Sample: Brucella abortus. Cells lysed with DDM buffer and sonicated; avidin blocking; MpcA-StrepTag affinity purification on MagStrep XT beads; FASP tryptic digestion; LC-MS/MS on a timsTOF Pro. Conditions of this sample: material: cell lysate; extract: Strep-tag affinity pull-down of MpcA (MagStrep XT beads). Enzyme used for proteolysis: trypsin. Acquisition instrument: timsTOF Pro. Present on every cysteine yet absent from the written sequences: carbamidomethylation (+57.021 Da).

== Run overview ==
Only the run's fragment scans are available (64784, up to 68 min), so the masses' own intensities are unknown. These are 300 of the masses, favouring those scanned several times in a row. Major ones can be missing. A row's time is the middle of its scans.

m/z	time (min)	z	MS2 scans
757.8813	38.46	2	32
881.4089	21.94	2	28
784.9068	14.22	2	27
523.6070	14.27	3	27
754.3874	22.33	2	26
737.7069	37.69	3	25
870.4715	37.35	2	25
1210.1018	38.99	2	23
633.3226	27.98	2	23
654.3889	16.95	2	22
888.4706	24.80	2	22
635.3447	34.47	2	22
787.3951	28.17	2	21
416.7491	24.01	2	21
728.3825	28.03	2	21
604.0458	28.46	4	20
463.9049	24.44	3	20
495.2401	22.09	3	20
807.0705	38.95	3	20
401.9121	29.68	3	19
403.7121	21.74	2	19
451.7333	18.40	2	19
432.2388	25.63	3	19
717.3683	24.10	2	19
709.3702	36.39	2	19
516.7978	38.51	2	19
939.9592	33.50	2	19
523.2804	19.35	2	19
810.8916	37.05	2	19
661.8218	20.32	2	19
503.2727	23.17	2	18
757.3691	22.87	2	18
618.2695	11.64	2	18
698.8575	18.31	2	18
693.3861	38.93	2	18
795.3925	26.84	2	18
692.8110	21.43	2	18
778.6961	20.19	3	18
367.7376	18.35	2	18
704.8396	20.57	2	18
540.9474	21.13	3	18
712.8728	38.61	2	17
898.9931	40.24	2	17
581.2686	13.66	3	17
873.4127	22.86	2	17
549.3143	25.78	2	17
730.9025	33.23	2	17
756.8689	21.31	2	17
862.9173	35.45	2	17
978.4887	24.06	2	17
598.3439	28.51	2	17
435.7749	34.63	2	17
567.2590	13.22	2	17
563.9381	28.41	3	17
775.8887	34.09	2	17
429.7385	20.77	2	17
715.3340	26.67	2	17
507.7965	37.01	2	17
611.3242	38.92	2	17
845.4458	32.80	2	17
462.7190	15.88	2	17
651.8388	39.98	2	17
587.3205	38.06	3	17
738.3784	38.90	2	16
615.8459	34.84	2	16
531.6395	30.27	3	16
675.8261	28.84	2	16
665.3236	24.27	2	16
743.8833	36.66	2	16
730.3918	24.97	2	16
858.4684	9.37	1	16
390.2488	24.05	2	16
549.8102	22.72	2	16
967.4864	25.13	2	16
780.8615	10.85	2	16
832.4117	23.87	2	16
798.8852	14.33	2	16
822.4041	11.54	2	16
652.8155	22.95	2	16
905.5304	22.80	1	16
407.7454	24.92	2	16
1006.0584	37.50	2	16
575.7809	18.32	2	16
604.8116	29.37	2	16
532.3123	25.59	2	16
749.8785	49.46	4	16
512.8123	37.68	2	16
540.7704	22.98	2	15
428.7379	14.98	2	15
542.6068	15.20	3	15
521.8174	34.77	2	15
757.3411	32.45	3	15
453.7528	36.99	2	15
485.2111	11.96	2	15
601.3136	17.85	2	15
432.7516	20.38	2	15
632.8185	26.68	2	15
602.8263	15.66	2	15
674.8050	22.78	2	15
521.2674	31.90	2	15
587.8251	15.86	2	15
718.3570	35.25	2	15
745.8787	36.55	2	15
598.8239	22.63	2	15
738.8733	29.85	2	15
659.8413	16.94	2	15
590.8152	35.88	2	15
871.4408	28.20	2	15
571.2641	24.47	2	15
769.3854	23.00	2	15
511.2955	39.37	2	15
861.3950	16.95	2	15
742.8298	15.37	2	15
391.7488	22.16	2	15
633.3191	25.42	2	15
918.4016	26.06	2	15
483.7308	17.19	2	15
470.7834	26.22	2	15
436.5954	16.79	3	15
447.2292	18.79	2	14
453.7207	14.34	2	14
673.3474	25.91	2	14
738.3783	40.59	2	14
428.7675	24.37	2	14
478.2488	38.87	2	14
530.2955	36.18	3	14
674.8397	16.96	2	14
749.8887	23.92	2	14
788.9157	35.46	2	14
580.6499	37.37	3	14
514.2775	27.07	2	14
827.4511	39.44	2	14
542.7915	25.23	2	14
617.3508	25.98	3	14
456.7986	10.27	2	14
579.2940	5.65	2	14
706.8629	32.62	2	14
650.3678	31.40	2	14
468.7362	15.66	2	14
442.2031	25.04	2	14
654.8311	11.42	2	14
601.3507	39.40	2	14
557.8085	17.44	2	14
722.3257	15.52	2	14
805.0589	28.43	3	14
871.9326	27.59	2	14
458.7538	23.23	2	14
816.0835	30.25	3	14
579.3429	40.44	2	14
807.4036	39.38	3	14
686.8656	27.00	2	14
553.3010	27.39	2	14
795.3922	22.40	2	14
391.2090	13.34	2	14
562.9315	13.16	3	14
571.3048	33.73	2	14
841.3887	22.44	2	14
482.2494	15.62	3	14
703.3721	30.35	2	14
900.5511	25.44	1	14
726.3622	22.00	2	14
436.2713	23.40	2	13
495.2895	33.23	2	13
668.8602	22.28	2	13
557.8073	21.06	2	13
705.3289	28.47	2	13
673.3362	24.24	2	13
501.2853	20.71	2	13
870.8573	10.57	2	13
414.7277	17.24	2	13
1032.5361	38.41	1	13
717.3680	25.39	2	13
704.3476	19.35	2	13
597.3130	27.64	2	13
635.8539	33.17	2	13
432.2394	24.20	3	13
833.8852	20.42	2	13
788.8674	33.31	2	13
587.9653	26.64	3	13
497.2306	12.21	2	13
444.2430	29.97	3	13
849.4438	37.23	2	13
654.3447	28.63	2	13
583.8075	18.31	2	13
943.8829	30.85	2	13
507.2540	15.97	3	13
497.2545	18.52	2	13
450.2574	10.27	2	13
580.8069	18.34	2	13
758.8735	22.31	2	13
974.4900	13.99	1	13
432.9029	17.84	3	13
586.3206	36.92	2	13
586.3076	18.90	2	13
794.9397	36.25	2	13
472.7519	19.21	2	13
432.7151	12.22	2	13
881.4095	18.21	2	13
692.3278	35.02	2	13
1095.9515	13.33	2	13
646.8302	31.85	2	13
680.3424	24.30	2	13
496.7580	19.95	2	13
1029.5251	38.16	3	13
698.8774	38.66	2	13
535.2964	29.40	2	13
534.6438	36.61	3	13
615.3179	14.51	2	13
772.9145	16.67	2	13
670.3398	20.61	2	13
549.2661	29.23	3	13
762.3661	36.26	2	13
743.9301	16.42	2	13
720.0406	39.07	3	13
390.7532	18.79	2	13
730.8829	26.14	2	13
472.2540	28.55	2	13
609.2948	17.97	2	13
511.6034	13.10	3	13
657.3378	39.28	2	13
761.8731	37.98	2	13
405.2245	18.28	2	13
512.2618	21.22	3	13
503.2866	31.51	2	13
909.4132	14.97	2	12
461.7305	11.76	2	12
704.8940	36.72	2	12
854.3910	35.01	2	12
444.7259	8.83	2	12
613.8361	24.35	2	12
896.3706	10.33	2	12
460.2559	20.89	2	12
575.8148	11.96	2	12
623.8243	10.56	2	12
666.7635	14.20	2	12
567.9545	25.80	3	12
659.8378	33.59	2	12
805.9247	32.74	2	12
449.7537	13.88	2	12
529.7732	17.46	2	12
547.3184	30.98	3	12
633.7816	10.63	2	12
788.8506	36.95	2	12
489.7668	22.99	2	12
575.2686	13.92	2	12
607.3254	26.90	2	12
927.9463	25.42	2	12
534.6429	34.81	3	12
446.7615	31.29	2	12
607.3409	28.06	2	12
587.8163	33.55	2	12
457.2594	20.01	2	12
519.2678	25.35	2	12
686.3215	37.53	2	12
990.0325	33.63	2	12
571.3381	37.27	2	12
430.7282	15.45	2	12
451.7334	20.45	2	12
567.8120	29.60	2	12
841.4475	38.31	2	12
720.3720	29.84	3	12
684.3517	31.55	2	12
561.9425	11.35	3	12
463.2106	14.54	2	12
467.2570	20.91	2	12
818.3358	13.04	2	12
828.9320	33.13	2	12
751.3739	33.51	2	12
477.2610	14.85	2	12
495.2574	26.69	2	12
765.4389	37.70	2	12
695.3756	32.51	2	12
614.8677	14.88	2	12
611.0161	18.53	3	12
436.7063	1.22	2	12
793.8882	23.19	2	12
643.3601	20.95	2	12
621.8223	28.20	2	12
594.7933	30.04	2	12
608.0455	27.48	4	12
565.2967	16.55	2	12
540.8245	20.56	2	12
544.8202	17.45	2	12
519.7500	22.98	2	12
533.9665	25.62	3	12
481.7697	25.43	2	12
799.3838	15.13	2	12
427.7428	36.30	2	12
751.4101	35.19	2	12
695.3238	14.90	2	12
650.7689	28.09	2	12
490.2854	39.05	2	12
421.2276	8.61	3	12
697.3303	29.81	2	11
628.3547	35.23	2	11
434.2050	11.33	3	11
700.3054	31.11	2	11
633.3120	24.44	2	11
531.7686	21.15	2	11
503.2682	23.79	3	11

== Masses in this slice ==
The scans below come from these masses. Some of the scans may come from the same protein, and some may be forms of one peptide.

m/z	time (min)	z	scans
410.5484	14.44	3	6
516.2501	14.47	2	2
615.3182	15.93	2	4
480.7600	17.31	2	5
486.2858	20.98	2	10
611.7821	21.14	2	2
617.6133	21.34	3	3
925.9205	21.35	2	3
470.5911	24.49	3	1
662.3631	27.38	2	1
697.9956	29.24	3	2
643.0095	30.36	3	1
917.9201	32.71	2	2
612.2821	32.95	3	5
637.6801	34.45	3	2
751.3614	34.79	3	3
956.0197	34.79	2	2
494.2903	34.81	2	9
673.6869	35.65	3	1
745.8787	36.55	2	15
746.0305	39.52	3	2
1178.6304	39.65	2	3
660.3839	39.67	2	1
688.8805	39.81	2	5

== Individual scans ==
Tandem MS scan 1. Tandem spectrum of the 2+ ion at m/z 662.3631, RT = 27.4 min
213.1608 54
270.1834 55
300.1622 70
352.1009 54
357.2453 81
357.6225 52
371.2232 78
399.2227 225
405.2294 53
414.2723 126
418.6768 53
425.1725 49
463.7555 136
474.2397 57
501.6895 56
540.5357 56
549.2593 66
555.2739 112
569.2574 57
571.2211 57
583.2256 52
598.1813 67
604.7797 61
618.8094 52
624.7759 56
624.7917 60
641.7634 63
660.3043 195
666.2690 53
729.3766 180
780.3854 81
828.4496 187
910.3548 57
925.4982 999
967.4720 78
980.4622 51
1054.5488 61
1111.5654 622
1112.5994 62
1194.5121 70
Fragment annotation: y3 +PIK (357.2453), y4 +G (414.2723), y7 +DEA (729.3766), y8 +V (828.4496), y9 +P (925.4982), y10 +E (1054.5488), y11 +G (1111.5654), b2 +VI (213.1608), b3 +G (270.1834), b4 +E (399.2227), b10 (967.4720), PVDEAG internal (569.2574)
Candidate sequences: {"VIGEPVDEAGPIK": "99%"}

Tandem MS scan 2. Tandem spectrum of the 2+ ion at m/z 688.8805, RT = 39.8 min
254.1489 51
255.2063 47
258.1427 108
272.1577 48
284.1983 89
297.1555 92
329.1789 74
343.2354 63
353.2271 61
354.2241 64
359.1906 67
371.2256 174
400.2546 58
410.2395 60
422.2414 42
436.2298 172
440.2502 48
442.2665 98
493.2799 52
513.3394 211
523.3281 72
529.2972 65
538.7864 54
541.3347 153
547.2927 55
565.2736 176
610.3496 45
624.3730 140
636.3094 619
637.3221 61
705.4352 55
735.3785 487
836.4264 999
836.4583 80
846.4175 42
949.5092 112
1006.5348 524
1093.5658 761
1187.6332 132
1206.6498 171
Fragment annotation: y3 +NFR (436.2298), y4 +E (565.2736), y5 +A (636.3094), y6 +V (735.3785), y7 +T (836.4264), y8 +L (949.5092), y9 +G (1006.5348), y10 +S (1093.5658), y11 +L (1206.6498), b3 +VAL (284.1983), b4 +S (371.2256), b6 +GL (541.3347), y6-H2O 2+ (359.1906), b5-H2O (410.2395), b6-H2O (523.3281), b7-H2O (624.3730), a4 (343.2354), a6 (513.3394), LSG internal (258.1427)
Candidate sequences: {"VALSGLTVAENFR": "99%"}

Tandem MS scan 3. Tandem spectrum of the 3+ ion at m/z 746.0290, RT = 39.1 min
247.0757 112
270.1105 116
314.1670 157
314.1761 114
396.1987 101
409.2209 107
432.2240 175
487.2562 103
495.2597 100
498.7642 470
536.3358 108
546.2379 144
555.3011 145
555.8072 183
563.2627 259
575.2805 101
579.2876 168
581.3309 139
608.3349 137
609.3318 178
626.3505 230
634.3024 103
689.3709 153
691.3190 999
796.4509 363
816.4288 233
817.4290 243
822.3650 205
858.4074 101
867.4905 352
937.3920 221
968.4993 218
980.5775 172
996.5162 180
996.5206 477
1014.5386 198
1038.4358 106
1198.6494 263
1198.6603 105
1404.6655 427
Fragment annotation: y3 +QER (432.2240), y4 +M (563.2627), y5 +A (634.3024), y6 +G (691.3190), y7 +M (822.3650), y8 +D (937.3920), y9 +T (1038.4358), b8 (816.4288), b10 +PT (1014.5386), b12 +LA (1198.6494), y4-NH3 (546.2379), b10-H2O (996.5162), b8 M+1 (817.4290)
Candidate sequences: {"IPSAVGYQPTLATDMGAMQER": "90%"}

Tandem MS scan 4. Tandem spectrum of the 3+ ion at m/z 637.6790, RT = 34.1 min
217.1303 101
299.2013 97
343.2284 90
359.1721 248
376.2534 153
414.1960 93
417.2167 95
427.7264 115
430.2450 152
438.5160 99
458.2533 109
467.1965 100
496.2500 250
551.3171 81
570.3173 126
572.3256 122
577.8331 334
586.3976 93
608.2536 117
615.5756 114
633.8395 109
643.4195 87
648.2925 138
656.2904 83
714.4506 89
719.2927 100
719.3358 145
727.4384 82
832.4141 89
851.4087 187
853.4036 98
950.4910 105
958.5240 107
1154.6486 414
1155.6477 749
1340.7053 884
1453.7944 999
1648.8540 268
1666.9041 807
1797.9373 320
Fragment annotation: y3 +KTK (376.2534), y5 +PI (586.3976), y6 +G (643.4195), y7 +A (714.4506), y9 +DE (958.5240), y11 +PV (1154.6486), y11 2+ (577.8331), y13 +GE (1340.7053), y14 +I (1453.7944), y16 +NV (1666.9041), y17 +M (1797.9373), b3 +IMN (359.1721), y12-NH3 2+ (633.8395)
Candidate sequences: {"IMNVIGEPVDEAGPIKTK": "99%"}

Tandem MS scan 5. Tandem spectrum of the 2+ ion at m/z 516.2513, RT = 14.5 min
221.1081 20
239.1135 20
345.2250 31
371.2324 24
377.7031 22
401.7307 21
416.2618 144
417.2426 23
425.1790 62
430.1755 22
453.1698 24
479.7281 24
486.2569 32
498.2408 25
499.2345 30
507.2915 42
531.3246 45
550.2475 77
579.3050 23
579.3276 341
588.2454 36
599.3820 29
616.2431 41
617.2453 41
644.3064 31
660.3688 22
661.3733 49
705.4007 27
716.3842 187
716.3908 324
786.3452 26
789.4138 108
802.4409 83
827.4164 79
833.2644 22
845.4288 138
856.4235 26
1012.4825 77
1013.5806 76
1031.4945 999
Fragment annotation: y3 +VAR (345.2250), y4 +A (416.2618), y5 +Y (579.3276), y6 +H (716.3842), y7 +E (845.4288), b4 (453.1698), b5 +Y (616.2431), b7 +AV (786.3452), y7-H2O (827.4164), a4 (425.1790), a5 (588.2454), prec (1031.4945), EHY internal (430.1755)
Candidate sequences: {"GEEHYAVAR": "99%"}

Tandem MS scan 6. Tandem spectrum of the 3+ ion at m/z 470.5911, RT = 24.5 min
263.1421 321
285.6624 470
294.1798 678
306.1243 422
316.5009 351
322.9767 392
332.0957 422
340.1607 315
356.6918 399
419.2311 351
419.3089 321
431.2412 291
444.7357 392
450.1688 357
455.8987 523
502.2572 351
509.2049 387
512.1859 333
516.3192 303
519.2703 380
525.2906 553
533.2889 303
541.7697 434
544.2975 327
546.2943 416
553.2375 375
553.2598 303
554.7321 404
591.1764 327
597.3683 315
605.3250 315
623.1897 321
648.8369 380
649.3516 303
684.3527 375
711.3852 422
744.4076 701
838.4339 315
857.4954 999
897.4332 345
Fragment annotation: y2 +FK (294.1798), y3 +H (431.2412), y6 +AEL (744.4076), y7 +I (857.4954), y10 2+ +SQH (605.3250), y11 2+ +S (648.8369)
Candidate sequences: {"LSSQHIAELHFK": "99%"}

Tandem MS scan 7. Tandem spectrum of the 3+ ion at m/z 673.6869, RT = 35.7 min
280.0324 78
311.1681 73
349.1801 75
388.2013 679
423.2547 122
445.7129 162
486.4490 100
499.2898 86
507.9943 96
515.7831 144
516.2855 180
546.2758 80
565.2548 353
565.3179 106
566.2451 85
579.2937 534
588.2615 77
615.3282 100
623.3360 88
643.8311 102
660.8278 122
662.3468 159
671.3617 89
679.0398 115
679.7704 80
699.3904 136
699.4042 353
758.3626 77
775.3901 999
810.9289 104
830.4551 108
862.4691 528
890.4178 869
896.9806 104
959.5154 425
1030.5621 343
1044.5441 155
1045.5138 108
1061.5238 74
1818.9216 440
Fragment annotation: y5 (565.2548), y7 +PL (775.3901), y7 2+ (388.2013), y8 +D (890.4178), y8 2+ (445.7129), y11 2+ +PAV (579.2937), y12 2+ +Y (660.8278), y17 (1818.9216), b7 (699.4042), b8 +Y (862.4691), b9 +P (959.5154), b10 +A (1030.5621), b10 2+ (515.7831), b11 2+ +V (565.3179), b13 2+ +DP (671.3617), y7-NH3 (758.3626), b13-H2O 2+ (662.3468), b10 2+ M+1 (516.2855)
Candidate sequences: {"SIAEKGIYPAVDPLDSTSR": "99%"}

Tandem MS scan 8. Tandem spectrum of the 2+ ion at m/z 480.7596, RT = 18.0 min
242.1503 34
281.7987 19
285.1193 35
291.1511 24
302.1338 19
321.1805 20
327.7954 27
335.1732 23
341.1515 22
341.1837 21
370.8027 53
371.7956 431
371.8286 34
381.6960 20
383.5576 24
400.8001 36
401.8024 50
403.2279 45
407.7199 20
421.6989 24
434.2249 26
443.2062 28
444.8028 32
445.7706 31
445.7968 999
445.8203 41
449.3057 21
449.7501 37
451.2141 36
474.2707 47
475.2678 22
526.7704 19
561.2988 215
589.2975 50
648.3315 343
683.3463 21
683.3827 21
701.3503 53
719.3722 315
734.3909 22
Fragment annotation: y3 +IDR (403.2279), y4 +A (474.2707), y5 +S (561.2988), y6 +S (648.3315), y7 +A (719.3722), b3 +AGL (242.1503), y7-H2O (701.3503), y8-H2O 2+ (407.7199)
Candidate sequences: {"AGLASSAIDR": "99%"}

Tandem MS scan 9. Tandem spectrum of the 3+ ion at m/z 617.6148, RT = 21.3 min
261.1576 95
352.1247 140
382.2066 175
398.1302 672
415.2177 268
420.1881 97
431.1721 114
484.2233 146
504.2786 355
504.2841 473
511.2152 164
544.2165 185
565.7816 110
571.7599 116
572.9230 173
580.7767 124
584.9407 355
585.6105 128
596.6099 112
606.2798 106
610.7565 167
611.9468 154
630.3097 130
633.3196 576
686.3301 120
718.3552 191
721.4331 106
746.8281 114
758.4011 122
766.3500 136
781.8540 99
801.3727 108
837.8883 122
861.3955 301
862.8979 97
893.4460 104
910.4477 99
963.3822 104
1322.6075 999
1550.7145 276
Fragment annotation: y2 +NK (261.1576), y5 +SGV (504.2786), y6 +E (633.3196), y8 +M(+15.99)I (893.4460), y11 +YHE (1322.6075), y12 2+ +L (718.3552), y13 +D (1550.7145), y15 2+ +GN (861.3955), y10-NH3 2+ (571.7599), b4-H2O (398.1302), b5-H2O (511.2152), b9-H2O 2+ (544.2165), prec-NH3 3+ (611.9468)
Candidate sequences: {"EGNDLYHEM(+15.99)IESGVNK": "99%"}

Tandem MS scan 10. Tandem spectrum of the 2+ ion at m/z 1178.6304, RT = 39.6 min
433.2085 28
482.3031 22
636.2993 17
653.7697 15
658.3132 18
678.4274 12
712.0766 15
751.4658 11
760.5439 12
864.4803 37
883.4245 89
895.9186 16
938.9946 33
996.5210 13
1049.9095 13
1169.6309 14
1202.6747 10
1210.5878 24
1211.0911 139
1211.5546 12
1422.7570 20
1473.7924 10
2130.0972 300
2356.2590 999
Fragment annotation: y3 +EER (433.2085), y5 +PQ (658.3132), y7 +PQ (883.4245), y8 +L (996.5210), y21 (2130.0972), b5 (482.3031), b7 +PV (678.4274), b9 +AD (864.4803), b13 (1202.6747), prec-H2O 2+ (1169.6309), prec (2356.2590)
Candidate sequences: {"LIPSAPVADAPVASALPQPQEER": "90%"}

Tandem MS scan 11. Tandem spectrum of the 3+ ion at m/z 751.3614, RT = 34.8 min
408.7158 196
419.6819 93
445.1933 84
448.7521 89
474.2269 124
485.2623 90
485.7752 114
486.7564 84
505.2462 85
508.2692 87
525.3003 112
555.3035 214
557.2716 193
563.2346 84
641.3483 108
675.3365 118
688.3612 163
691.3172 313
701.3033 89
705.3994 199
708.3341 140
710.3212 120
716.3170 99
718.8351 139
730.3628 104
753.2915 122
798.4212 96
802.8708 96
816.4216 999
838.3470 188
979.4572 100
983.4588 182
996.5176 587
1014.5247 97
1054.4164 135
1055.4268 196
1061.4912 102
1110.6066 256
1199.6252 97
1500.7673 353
Compared with scan 3, the neutral mass is about 16.00 Da heavier. The peaks in common include that scan's b8, b10 and y6. Shifted by that mass: scan 3's y7 to 838.3470, y9 to 1054.4164.
Fragment annotation: y6 (691.3172), y7 +M(+15.99) (838.3470), y7 2+ (419.6819), y9 +TD (1054.4164), y10 2+ +A (563.2346), y13 2+ +PTL (718.8351), b6 (525.3003), b7 +Y (688.3612), b8 +Q (816.4216), b10 +PT (1014.5247), y13-NH3 2+ (710.3212), y20-NH3 2+ (1061.4912), b8-H2O (798.4212), b10-H2O (996.5176)
Candidate sequences: {"IPSAVGYQPTLATDM(+15.99)GAMQER": "90%"}

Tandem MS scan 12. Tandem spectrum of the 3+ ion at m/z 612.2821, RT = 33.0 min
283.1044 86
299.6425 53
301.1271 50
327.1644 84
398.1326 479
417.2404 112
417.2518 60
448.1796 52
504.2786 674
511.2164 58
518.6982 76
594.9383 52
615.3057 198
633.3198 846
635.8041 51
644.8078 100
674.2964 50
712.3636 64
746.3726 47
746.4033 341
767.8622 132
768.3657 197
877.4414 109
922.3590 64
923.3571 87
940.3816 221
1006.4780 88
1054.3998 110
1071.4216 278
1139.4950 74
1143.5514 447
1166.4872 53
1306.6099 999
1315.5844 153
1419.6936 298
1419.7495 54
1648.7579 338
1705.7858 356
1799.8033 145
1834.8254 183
Against scan 9, this peptide measures about 16.00 Da lighter. The peaks in common include that scan's y5 and y6. Moved by the same mass: scan 9's y8 to 877.4414, y11 to 1306.6099.
Fragment annotation: y4 (417.2404), y5 +S (504.2786), y6 +E (633.3198), y7 +I (746.4033), y8 +M (877.4414), y9 +E (1006.4780), y10 +H (1143.5514), y11 +Y (1306.6099), y12 +L (1419.6936), y13 2+ +D (767.8622), y14 +N (1648.7579), y15 +G (1705.7858), y6-H2O (615.3057), y11-H2O 2+ (644.8078), b3-H2O (283.1044), b4-H2O (398.1326), b5-H2O (511.2164), b8-H2O (940.3816), b9-H2O (1071.4216), prec (1834.8254), YH internal (301.1271), y13 2+ M+1 (768.3657)
Candidate sequences: {"EGNDLYHEMIESGVNK": "99%"}

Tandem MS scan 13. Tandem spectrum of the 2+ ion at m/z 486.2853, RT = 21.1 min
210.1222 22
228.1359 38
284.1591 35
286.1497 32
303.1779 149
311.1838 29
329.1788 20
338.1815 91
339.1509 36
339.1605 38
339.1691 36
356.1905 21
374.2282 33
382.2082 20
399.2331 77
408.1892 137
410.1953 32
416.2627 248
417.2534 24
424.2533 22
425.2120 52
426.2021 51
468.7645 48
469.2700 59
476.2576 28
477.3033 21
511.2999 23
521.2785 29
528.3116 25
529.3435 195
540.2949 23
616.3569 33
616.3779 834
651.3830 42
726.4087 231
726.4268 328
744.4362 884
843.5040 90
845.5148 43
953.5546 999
Fragment annotation: y2 +QR (303.1779), y3 +L (416.2627), y4 +I (529.3435), y5 +S (616.3779), y6 +Q (744.4362), y7 +V (843.5040), b2 +QV (228.1359), b3 +Q (356.1905), y2-NH3 (286.1497), y3-NH3 (399.2331), y6-H2O (726.4268), b2-H2O (210.1222), b3-H2O (338.1815), b3-NH3 (339.1691), b4-H2O (425.2120), b4-NH3 (426.2021), b6-H2O (651.3830)
Candidate sequences: {"QVQSILQR": "99%"}

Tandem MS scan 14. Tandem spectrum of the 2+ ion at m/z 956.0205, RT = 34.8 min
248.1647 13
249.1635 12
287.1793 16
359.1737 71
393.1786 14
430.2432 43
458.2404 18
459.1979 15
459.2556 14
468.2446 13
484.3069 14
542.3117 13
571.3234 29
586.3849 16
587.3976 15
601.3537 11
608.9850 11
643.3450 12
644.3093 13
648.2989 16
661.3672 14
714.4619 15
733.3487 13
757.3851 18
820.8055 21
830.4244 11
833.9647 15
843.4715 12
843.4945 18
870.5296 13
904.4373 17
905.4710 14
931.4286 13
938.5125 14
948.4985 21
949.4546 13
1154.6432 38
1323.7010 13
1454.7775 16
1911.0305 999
The same neutral mass as scan 4, in a different charge state. The peaks in common include that scan's b3, y5, y7 and y11.
Fragment annotation: y2 +TK (248.1647), y5 +PIK (586.3849), y7 +AG (714.4619), y8 +E (843.4945), y11 +PVD (1154.6432), y16 2+ (833.9647), b3 +IMN (359.1737), b4 +V (458.2404), b5 +I (571.3234), b7 +GE (757.3851), y13-NH3 (1323.7010), prec (1911.0305)
Candidate sequences: {"IMNVIGEPVDEAGPIKTK": "99%"}

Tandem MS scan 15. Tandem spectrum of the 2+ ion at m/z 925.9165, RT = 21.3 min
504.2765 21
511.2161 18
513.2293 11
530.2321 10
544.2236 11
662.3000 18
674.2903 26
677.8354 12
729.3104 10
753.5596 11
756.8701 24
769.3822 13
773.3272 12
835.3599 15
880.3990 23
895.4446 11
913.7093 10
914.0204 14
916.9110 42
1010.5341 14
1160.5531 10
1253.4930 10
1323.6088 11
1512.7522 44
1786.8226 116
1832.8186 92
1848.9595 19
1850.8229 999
Fragment annotation: y5 (504.2765), b11 2+ (674.2903), b5-H2O (511.2161), prec-H2O 2+ (916.9110), prec (1850.8229)
Candidate sequences: {"EGNDLYHEM(+15.99)IESGVNK": "60%"}

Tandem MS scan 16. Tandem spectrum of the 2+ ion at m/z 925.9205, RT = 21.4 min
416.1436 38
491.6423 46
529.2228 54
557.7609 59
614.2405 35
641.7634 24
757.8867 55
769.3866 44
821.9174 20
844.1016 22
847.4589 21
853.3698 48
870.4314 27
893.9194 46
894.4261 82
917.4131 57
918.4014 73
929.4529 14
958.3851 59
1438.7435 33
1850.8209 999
Fragment annotation: b4 (416.1436), b5 +L (529.2228), b8 +YHE (958.3851), prec-CH4SO 2+ (893.9194), prec-NH3 2+ (917.4131), prec (1850.8209), prec-CH4SO 2+ M+1 (894.4261)
Candidate sequences: {"EGNDLYHEM(+15.99)IESGVNK": "60%"}

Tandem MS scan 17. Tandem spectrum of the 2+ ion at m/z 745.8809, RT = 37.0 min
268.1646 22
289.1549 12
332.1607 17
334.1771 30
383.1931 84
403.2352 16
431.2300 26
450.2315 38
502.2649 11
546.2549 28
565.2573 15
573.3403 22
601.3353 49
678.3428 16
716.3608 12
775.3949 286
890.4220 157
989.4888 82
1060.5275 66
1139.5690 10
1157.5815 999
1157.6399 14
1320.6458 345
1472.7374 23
Against scan 7, this peptide measures about 528.29 Da lighter. Recurring here: scan 7's y5, y7 and y8. Shifted by that mass: that scan's b8 to 334.1771 (b3 here), b9 to 431.2300 (b4 here), b10 to 502.2649 (b5 here).
Fragment annotation: y4 (450.2315), y5 +D (565.2573), y6 +L (678.3428), y7 +P (775.3949), y8 +D (890.4220), y9 +V (989.4888), y10 +A (1060.5275), y11 +P (1157.5815), y12 +Y (1320.6458), b3 +GIY (334.1771), b4 +P (431.2300), b5 +A (502.2649), b6 +V (601.3353), b7 +D (716.3608), y11-H2O (1139.5690), a4 (403.2352), a6 (573.3403), PAV internal (268.1646), YPA internal (332.1607), PAVD internal (383.1931)
Candidate sequences: {"GIYPAVDPLDSTSR": "99%"}

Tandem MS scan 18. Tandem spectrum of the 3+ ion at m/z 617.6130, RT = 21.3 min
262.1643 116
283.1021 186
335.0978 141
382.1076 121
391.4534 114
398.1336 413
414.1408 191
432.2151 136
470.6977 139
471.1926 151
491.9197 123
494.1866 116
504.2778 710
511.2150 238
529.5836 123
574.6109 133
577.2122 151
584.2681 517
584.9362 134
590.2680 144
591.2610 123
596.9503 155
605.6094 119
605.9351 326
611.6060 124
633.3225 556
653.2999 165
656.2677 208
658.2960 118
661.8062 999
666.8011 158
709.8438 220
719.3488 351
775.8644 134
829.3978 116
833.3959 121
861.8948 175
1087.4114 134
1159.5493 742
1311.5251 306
Compared with scan 12, this peptide measures about 15.99 Da heavier. Recurring here: that scan's y5 and y6. Shifted by that mass, divided by the ion's charge: scan 12's y10 to 1159.5493, y13 2+ to 775.8644.
Fragment annotation: y5 (504.2778), y6 +E (633.3225), y10 (1159.5493), y11 2+ +Y (661.8062), y13 2+ +DL (775.8644), y11-NH3 2+ (653.2999), y12-NH3 2+ (709.8438), b3-H2O (283.1021), b4-H2O (398.1336), b5-H2O (511.2150), b8-H2O 2+ (470.6977), b8-NH3 2+ (471.1926), b9-H2O (1087.4114), prec-H2O 3+ (611.6060), YHEM(+15.99) internal (577.2122)
Candidate sequences: {"EGNDLYHEM(+15.99)IESGVNK": "90%"}

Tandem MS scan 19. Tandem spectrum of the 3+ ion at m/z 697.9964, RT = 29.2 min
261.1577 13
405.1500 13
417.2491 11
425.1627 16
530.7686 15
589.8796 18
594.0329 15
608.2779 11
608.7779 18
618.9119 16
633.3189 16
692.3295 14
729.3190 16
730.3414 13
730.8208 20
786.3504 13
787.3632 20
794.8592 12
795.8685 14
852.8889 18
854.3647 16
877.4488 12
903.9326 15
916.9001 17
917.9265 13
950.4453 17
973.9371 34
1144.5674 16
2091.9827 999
Relative to scan 12, this peptide measures about 257.14 Da heavier. Recurring here: scan 12's y4, y6 and y8.
Fragment annotation: y2 +NK (261.1577), y4 +GV (417.2491), y6 +ES (633.3189), y8 +MI (877.4488), y16 2+ (917.9265), b10 2+ (608.2779), b12 2+ +MI (730.3414), b13 2+ +E (794.8592), b13-NH3 2+ (786.3504), prec-NH3 3+ (692.3295), prec (2091.9827)
Candidate sequences: {"TREGNDLYHEMIESGVNK": "90%"}

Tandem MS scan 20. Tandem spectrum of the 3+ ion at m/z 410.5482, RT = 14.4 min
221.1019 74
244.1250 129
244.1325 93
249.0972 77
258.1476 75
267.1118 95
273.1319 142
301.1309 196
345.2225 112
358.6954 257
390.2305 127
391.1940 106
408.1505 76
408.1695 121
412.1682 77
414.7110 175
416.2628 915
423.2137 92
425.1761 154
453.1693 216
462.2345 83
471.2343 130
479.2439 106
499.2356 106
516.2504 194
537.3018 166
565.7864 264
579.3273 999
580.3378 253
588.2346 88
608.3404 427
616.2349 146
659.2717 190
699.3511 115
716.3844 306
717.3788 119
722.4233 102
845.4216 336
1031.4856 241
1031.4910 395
Compared with scan 5, this peptide measures about 198.13 Da heavier. The peaks in common include scan 5's y3, y4, y5, y6 and y7.
Fragment annotation: y3 +VAR (345.2225), y4 +A (416.2628), y5 +Y (579.3273), y6 +H (716.3844), y6 2+ (358.6954), y7 +E (845.4216), y7 2+ (423.2137), y9 +GE (1031.4910), y9 2+ (516.2504), y10 2+ +V (565.7864), y6-NH3 (699.3511), y7-NH3 2+ (414.7110), HY internal (301.1309), HYAV internal (471.2343)
Candidate sequences: {"VVGEEHYAVAR": "99%"}

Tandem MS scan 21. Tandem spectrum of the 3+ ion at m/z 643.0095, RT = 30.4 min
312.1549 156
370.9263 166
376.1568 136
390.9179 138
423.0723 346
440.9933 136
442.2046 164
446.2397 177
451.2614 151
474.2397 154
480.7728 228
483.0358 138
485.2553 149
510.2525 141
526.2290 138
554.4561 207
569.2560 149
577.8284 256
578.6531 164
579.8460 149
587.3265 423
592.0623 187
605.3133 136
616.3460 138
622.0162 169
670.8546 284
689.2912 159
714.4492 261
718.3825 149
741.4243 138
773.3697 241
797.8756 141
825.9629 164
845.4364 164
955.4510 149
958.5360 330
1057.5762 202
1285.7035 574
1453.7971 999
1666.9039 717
Relative to scan 4, the neutral mass is about 15.99 Da heavier. Recurring here: that scan's y7, y9, y11 2+, y14 and y16.
Fragment annotation: y7 (714.4492), y9 +DE (958.5360), y10 +V (1057.5762), y11 2+ +P (577.8284), y13 2+ +GE (670.8546), y14 +I (1453.7971), y16 +NV (1666.9039), b4 (474.2397), b5 +I (587.3265), y14-H2O 2+ (718.3825), PVD internal (312.1549), PVDEAG internal (569.2560)
Candidate sequences: {"IM(+15.99)NVIGEPVDEAGPIKTK": "90%"}

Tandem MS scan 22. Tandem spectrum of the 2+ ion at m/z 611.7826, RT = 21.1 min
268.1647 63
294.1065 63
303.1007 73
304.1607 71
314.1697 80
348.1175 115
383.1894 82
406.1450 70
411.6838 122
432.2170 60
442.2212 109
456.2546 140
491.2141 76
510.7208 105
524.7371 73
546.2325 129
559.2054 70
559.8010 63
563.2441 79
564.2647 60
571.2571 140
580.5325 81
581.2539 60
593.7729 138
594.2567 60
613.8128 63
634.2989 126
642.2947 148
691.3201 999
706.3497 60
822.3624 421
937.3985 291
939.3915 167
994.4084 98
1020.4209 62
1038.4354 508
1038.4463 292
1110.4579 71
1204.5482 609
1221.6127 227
Relative to scan 3, the neutral mass is about 1013.51 Da lighter. Recurring here: that scan's y3, y5, y6, y7 and y9.
Fragment annotation: y2 +ER (304.1607), y3 +Q (432.2170), y5 +AM (634.2989), y6 +G (691.3201), y7 +M (822.3624), y7 2+ (411.6838), y9 +TD (1038.4354), y4-NH3 (546.2325), y9-H2O (1020.4209), y9-H2O 2+ (510.7208), b3-H2O (268.1647), b4-H2O (383.1894), b6-H2O (571.2571), b7-H2O (642.2947)
Candidate sequences: {"LATDMGAMQER": "99%"}

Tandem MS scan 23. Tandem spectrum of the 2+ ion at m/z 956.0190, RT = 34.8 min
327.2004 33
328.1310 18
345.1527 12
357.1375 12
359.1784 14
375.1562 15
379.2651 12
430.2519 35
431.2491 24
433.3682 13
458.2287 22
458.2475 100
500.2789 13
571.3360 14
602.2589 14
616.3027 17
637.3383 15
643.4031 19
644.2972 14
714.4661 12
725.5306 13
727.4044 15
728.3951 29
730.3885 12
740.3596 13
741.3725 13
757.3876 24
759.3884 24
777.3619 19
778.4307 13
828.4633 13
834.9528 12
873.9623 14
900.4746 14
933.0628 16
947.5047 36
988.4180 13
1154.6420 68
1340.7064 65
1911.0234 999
Same precursor as scan 14 and at about the same time. Shared peaks include scan 14's b3, b4, b5, b7 and y11.
Fragment annotation: y6 (643.4031), y11 (1154.6420), y13 +GE (1340.7064), y14 2+ +I (727.4044), b3 +IMN (359.1784), b4 +V (458.2475), b5 +I (571.3360), b7 +GE (757.3876), b7-NH3 (740.3596), b17-H2O 2+ (873.9623), a4 (430.2519), prec-NH3 2+ (947.5047), prec (1911.0234)
Candidate sequences: {"IMNVIGEPVDEAGPIKTK": "90%"}

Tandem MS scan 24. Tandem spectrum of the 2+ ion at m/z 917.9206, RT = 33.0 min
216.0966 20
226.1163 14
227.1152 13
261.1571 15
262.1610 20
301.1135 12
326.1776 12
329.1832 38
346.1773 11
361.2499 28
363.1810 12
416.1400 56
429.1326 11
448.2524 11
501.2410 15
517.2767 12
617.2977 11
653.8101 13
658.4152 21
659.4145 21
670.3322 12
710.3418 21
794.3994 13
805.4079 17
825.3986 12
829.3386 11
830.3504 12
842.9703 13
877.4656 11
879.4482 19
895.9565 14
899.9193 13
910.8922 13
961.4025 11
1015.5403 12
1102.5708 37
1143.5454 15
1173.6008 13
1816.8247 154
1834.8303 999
Fragment annotation: y2 +NK (261.1571), y10 (1143.5454), y11 2+ +Y (653.8101), y12 2+ +L (710.3418), b3 +EGN (301.1135), b4 +D (416.1400), b7 +LYH (829.3386), prec (1834.8303)
Candidate sequences: {"EGNDLYHEMIESGVNK": "90%"}

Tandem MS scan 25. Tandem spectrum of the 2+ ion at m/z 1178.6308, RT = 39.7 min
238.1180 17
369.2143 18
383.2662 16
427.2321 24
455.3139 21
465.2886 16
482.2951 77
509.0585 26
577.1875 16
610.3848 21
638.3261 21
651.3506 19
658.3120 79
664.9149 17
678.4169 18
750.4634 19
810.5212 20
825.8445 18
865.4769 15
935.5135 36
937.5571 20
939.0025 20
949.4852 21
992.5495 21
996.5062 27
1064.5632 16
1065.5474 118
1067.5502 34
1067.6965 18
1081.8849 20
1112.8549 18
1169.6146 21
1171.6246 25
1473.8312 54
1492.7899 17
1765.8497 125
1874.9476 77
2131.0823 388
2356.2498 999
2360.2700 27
Same precursor as scan 10 and at about the same time. Shared peaks include that scan's b5, b7, y5 and y8.
Fragment annotation: y5 (658.3120), y8 +LPQ (996.5062), y9 +A (1067.5502), y14 (1492.7899), y18 (1874.9476), y21 2+ +PSA (1065.5474), b5 (482.2951), b7 +PV (678.4169), b10 +ADA (935.5135), b16 (1473.8312), prec-H2O 2+ (1169.6146), prec (2356.2498), IPSA internal (369.2143)
Candidate sequences: {"LIPSAPVADAPVASALPQPQEER": "90%"}

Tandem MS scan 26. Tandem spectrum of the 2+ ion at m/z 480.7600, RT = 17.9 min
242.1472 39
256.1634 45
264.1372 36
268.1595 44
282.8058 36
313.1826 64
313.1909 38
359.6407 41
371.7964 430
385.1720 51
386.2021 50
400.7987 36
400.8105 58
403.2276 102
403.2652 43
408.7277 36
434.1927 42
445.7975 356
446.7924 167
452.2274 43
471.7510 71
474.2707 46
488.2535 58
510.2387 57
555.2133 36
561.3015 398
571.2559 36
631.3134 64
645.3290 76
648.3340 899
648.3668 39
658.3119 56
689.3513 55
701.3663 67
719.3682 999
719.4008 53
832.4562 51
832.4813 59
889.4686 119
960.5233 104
Same precursor as scan 8 and at about the same time. The peaks in common include that scan's b3, y3, y4, y5, y6 and y7.
Fragment annotation: y3 +IDR (403.2276), y4 +A (474.2707), y5 +S (561.3015), y6 +S (648.3340), y7 +A (719.3682), y8 +L (832.4562), y9 +G (889.4686), b3 +AGL (242.1472), b4 +A (313.1909), y3-NH3 (386.2021), y6-NH3 (631.3134), y7-H2O (701.3663), prec-H2O 2+ (471.7510)
Candidate sequences: {"AGLASSAIDR": "99%"}

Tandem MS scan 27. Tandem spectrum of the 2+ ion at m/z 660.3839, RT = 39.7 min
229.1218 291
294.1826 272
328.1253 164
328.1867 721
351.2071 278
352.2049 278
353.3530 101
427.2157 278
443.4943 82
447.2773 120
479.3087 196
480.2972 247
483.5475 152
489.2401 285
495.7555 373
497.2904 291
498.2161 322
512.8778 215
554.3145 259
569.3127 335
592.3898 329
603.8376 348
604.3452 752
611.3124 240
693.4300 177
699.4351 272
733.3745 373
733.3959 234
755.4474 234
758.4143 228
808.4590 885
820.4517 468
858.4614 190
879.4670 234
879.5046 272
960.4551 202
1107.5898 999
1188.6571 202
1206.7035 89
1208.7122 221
Fragment annotation: y2 +FK (294.1826), y3 +G (351.2071), y5 +IK (592.3898), y6 +T (693.4300), y7 +D (808.4590), y8 +A (879.5046), y10 +DL (1107.5898), y10 2+ (554.3145), y11 2+ +V (603.8376), b3 +LVD (328.1867), y11-H2O (1188.6571)
Candidate sequences: {"LVDLADTIKGFK": "99%"}

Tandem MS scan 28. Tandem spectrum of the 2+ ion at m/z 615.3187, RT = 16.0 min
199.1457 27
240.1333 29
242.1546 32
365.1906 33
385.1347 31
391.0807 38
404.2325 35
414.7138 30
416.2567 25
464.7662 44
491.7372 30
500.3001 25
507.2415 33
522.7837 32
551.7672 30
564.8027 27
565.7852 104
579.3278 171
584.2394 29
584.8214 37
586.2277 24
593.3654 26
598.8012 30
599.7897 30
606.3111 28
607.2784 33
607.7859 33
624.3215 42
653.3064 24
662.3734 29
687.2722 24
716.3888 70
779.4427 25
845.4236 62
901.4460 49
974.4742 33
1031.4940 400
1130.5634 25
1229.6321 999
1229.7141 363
Same neutral mass as scan 20, at another charge, but 2 min later. Recurring here: that scan's y5, y6, y7, y9 and y10 2+.
Fragment annotation: y5 (579.3278), y6 +H (716.3888), y7 +E (845.4236), y8 +E (974.4742), y9 +G (1031.4940), y10 +V (1130.5634), y10 2+ (565.7852), b2 +VV (199.1457), y9-H2O 2+ (507.2415), prec-H2O 2+ (606.3111), prec (1229.6321)
Candidate sequences: {"VVGEEHYAVAR": "99%"}

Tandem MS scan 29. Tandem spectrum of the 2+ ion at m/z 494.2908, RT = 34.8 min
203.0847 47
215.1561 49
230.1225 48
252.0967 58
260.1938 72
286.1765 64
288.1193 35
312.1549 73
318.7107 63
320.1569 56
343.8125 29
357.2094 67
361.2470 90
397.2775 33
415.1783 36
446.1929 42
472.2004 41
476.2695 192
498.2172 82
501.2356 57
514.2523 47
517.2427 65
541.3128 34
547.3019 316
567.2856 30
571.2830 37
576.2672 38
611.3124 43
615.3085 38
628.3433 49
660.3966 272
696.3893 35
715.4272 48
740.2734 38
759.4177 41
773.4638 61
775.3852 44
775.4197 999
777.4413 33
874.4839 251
Relative to scan 27, the neutral mass is about 332.19 Da lighter. Shifted by that mass: that scan's y6 to 361.2470 (y3 here), y7 to 476.2695 (y4 here), y10 to 775.4197 (y7 here).
Fragment annotation: y2 +IK (260.1938), y3 +T (361.2470), y4 +D (476.2695), y5 +A (547.3019), y6 +L (660.3966), y7 +D (775.4197), y8 +V (874.4839), y4-NH3 2+ (230.1225), ADT internal (288.1193), DLAD internal (415.1783)
Candidate sequences: {"LVDLADTIK": "99%"}

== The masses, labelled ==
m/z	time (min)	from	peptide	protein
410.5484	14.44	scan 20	VVGEEHYAVAR	atpD
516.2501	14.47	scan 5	GEEHYAVAR	atpD
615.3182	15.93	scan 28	VVGEEHYAVAR	atpD
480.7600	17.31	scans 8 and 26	AGLASSAIDR	Heat shock protein, Hsp70 family (Q57EY5)
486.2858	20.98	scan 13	QVQSILQR	atpD
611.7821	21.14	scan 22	LATDMGAMQER	atpD
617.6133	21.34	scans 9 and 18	EGNDLYHEM(+15.99)IESGVNK	atpD
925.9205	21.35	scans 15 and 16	EGNDLYHEM(+15.99)IESGVNK (uncertain)	atpD, if the peptide is right
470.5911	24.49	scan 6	LSSQHIAELHFK	Heat shock protein, Hsp70 family (Q57EY5)
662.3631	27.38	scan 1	VIGEPVDEAGPIK	atpD
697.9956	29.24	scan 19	TREGNDLYHEMIESGVNK	atpD
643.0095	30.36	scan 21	IM(+15.99)NVIGEPVDEAGPIKTK	atpD
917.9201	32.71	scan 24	EGNDLYHEMIESGVNK	atpD
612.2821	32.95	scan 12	EGNDLYHEMIESGVNK	atpD
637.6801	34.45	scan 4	IMNVIGEPVDEAGPIKTK	atpD
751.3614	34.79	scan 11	IPSAVGYQPTLATDM(+15.99)GAMQER	atpD
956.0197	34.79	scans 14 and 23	IMNVIGEPVDEAGPIKTK	atpD
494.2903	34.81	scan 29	LVDLADTIK	atpD
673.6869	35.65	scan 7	SIAEKGIYPAVDPLDSTSR	atpD
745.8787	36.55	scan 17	GIYPAVDPLDSTSR	atpD
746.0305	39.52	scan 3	IPSAVGYQPTLATDMGAMQER	atpD
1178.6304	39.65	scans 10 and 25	LIPSAPVADAPVASALPQPQEER	Extensin-like C-terminal domain-containing protein (Q57C05)
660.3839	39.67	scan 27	LVDLADTIKGFK	atpD
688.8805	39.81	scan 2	VALSGLTVAENFR	atpD

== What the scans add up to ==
- Scans 1, 2, 3, 4, 5, 7, 9, 11, 12, 13, 14, 17, 18, 19, 20, 21, 22, 23, 24, 27, 28 and 29: 14 peptides of ATP synthase subunit beta (atpD, Q57B88). These scans cover residues 137-154, 233-250, 276-288, 318-338, 381-399, 405-423 and 474-485 of its 521 residues. Scans 15 and 16 may belong here too.
- Scans 6, 8 and 26: 2 peptides of Heat shock protein, Hsp70 family (BruAb1_0402, Q57EY5). These scans cover residues 328-339 and 376-385 of its 438 residues.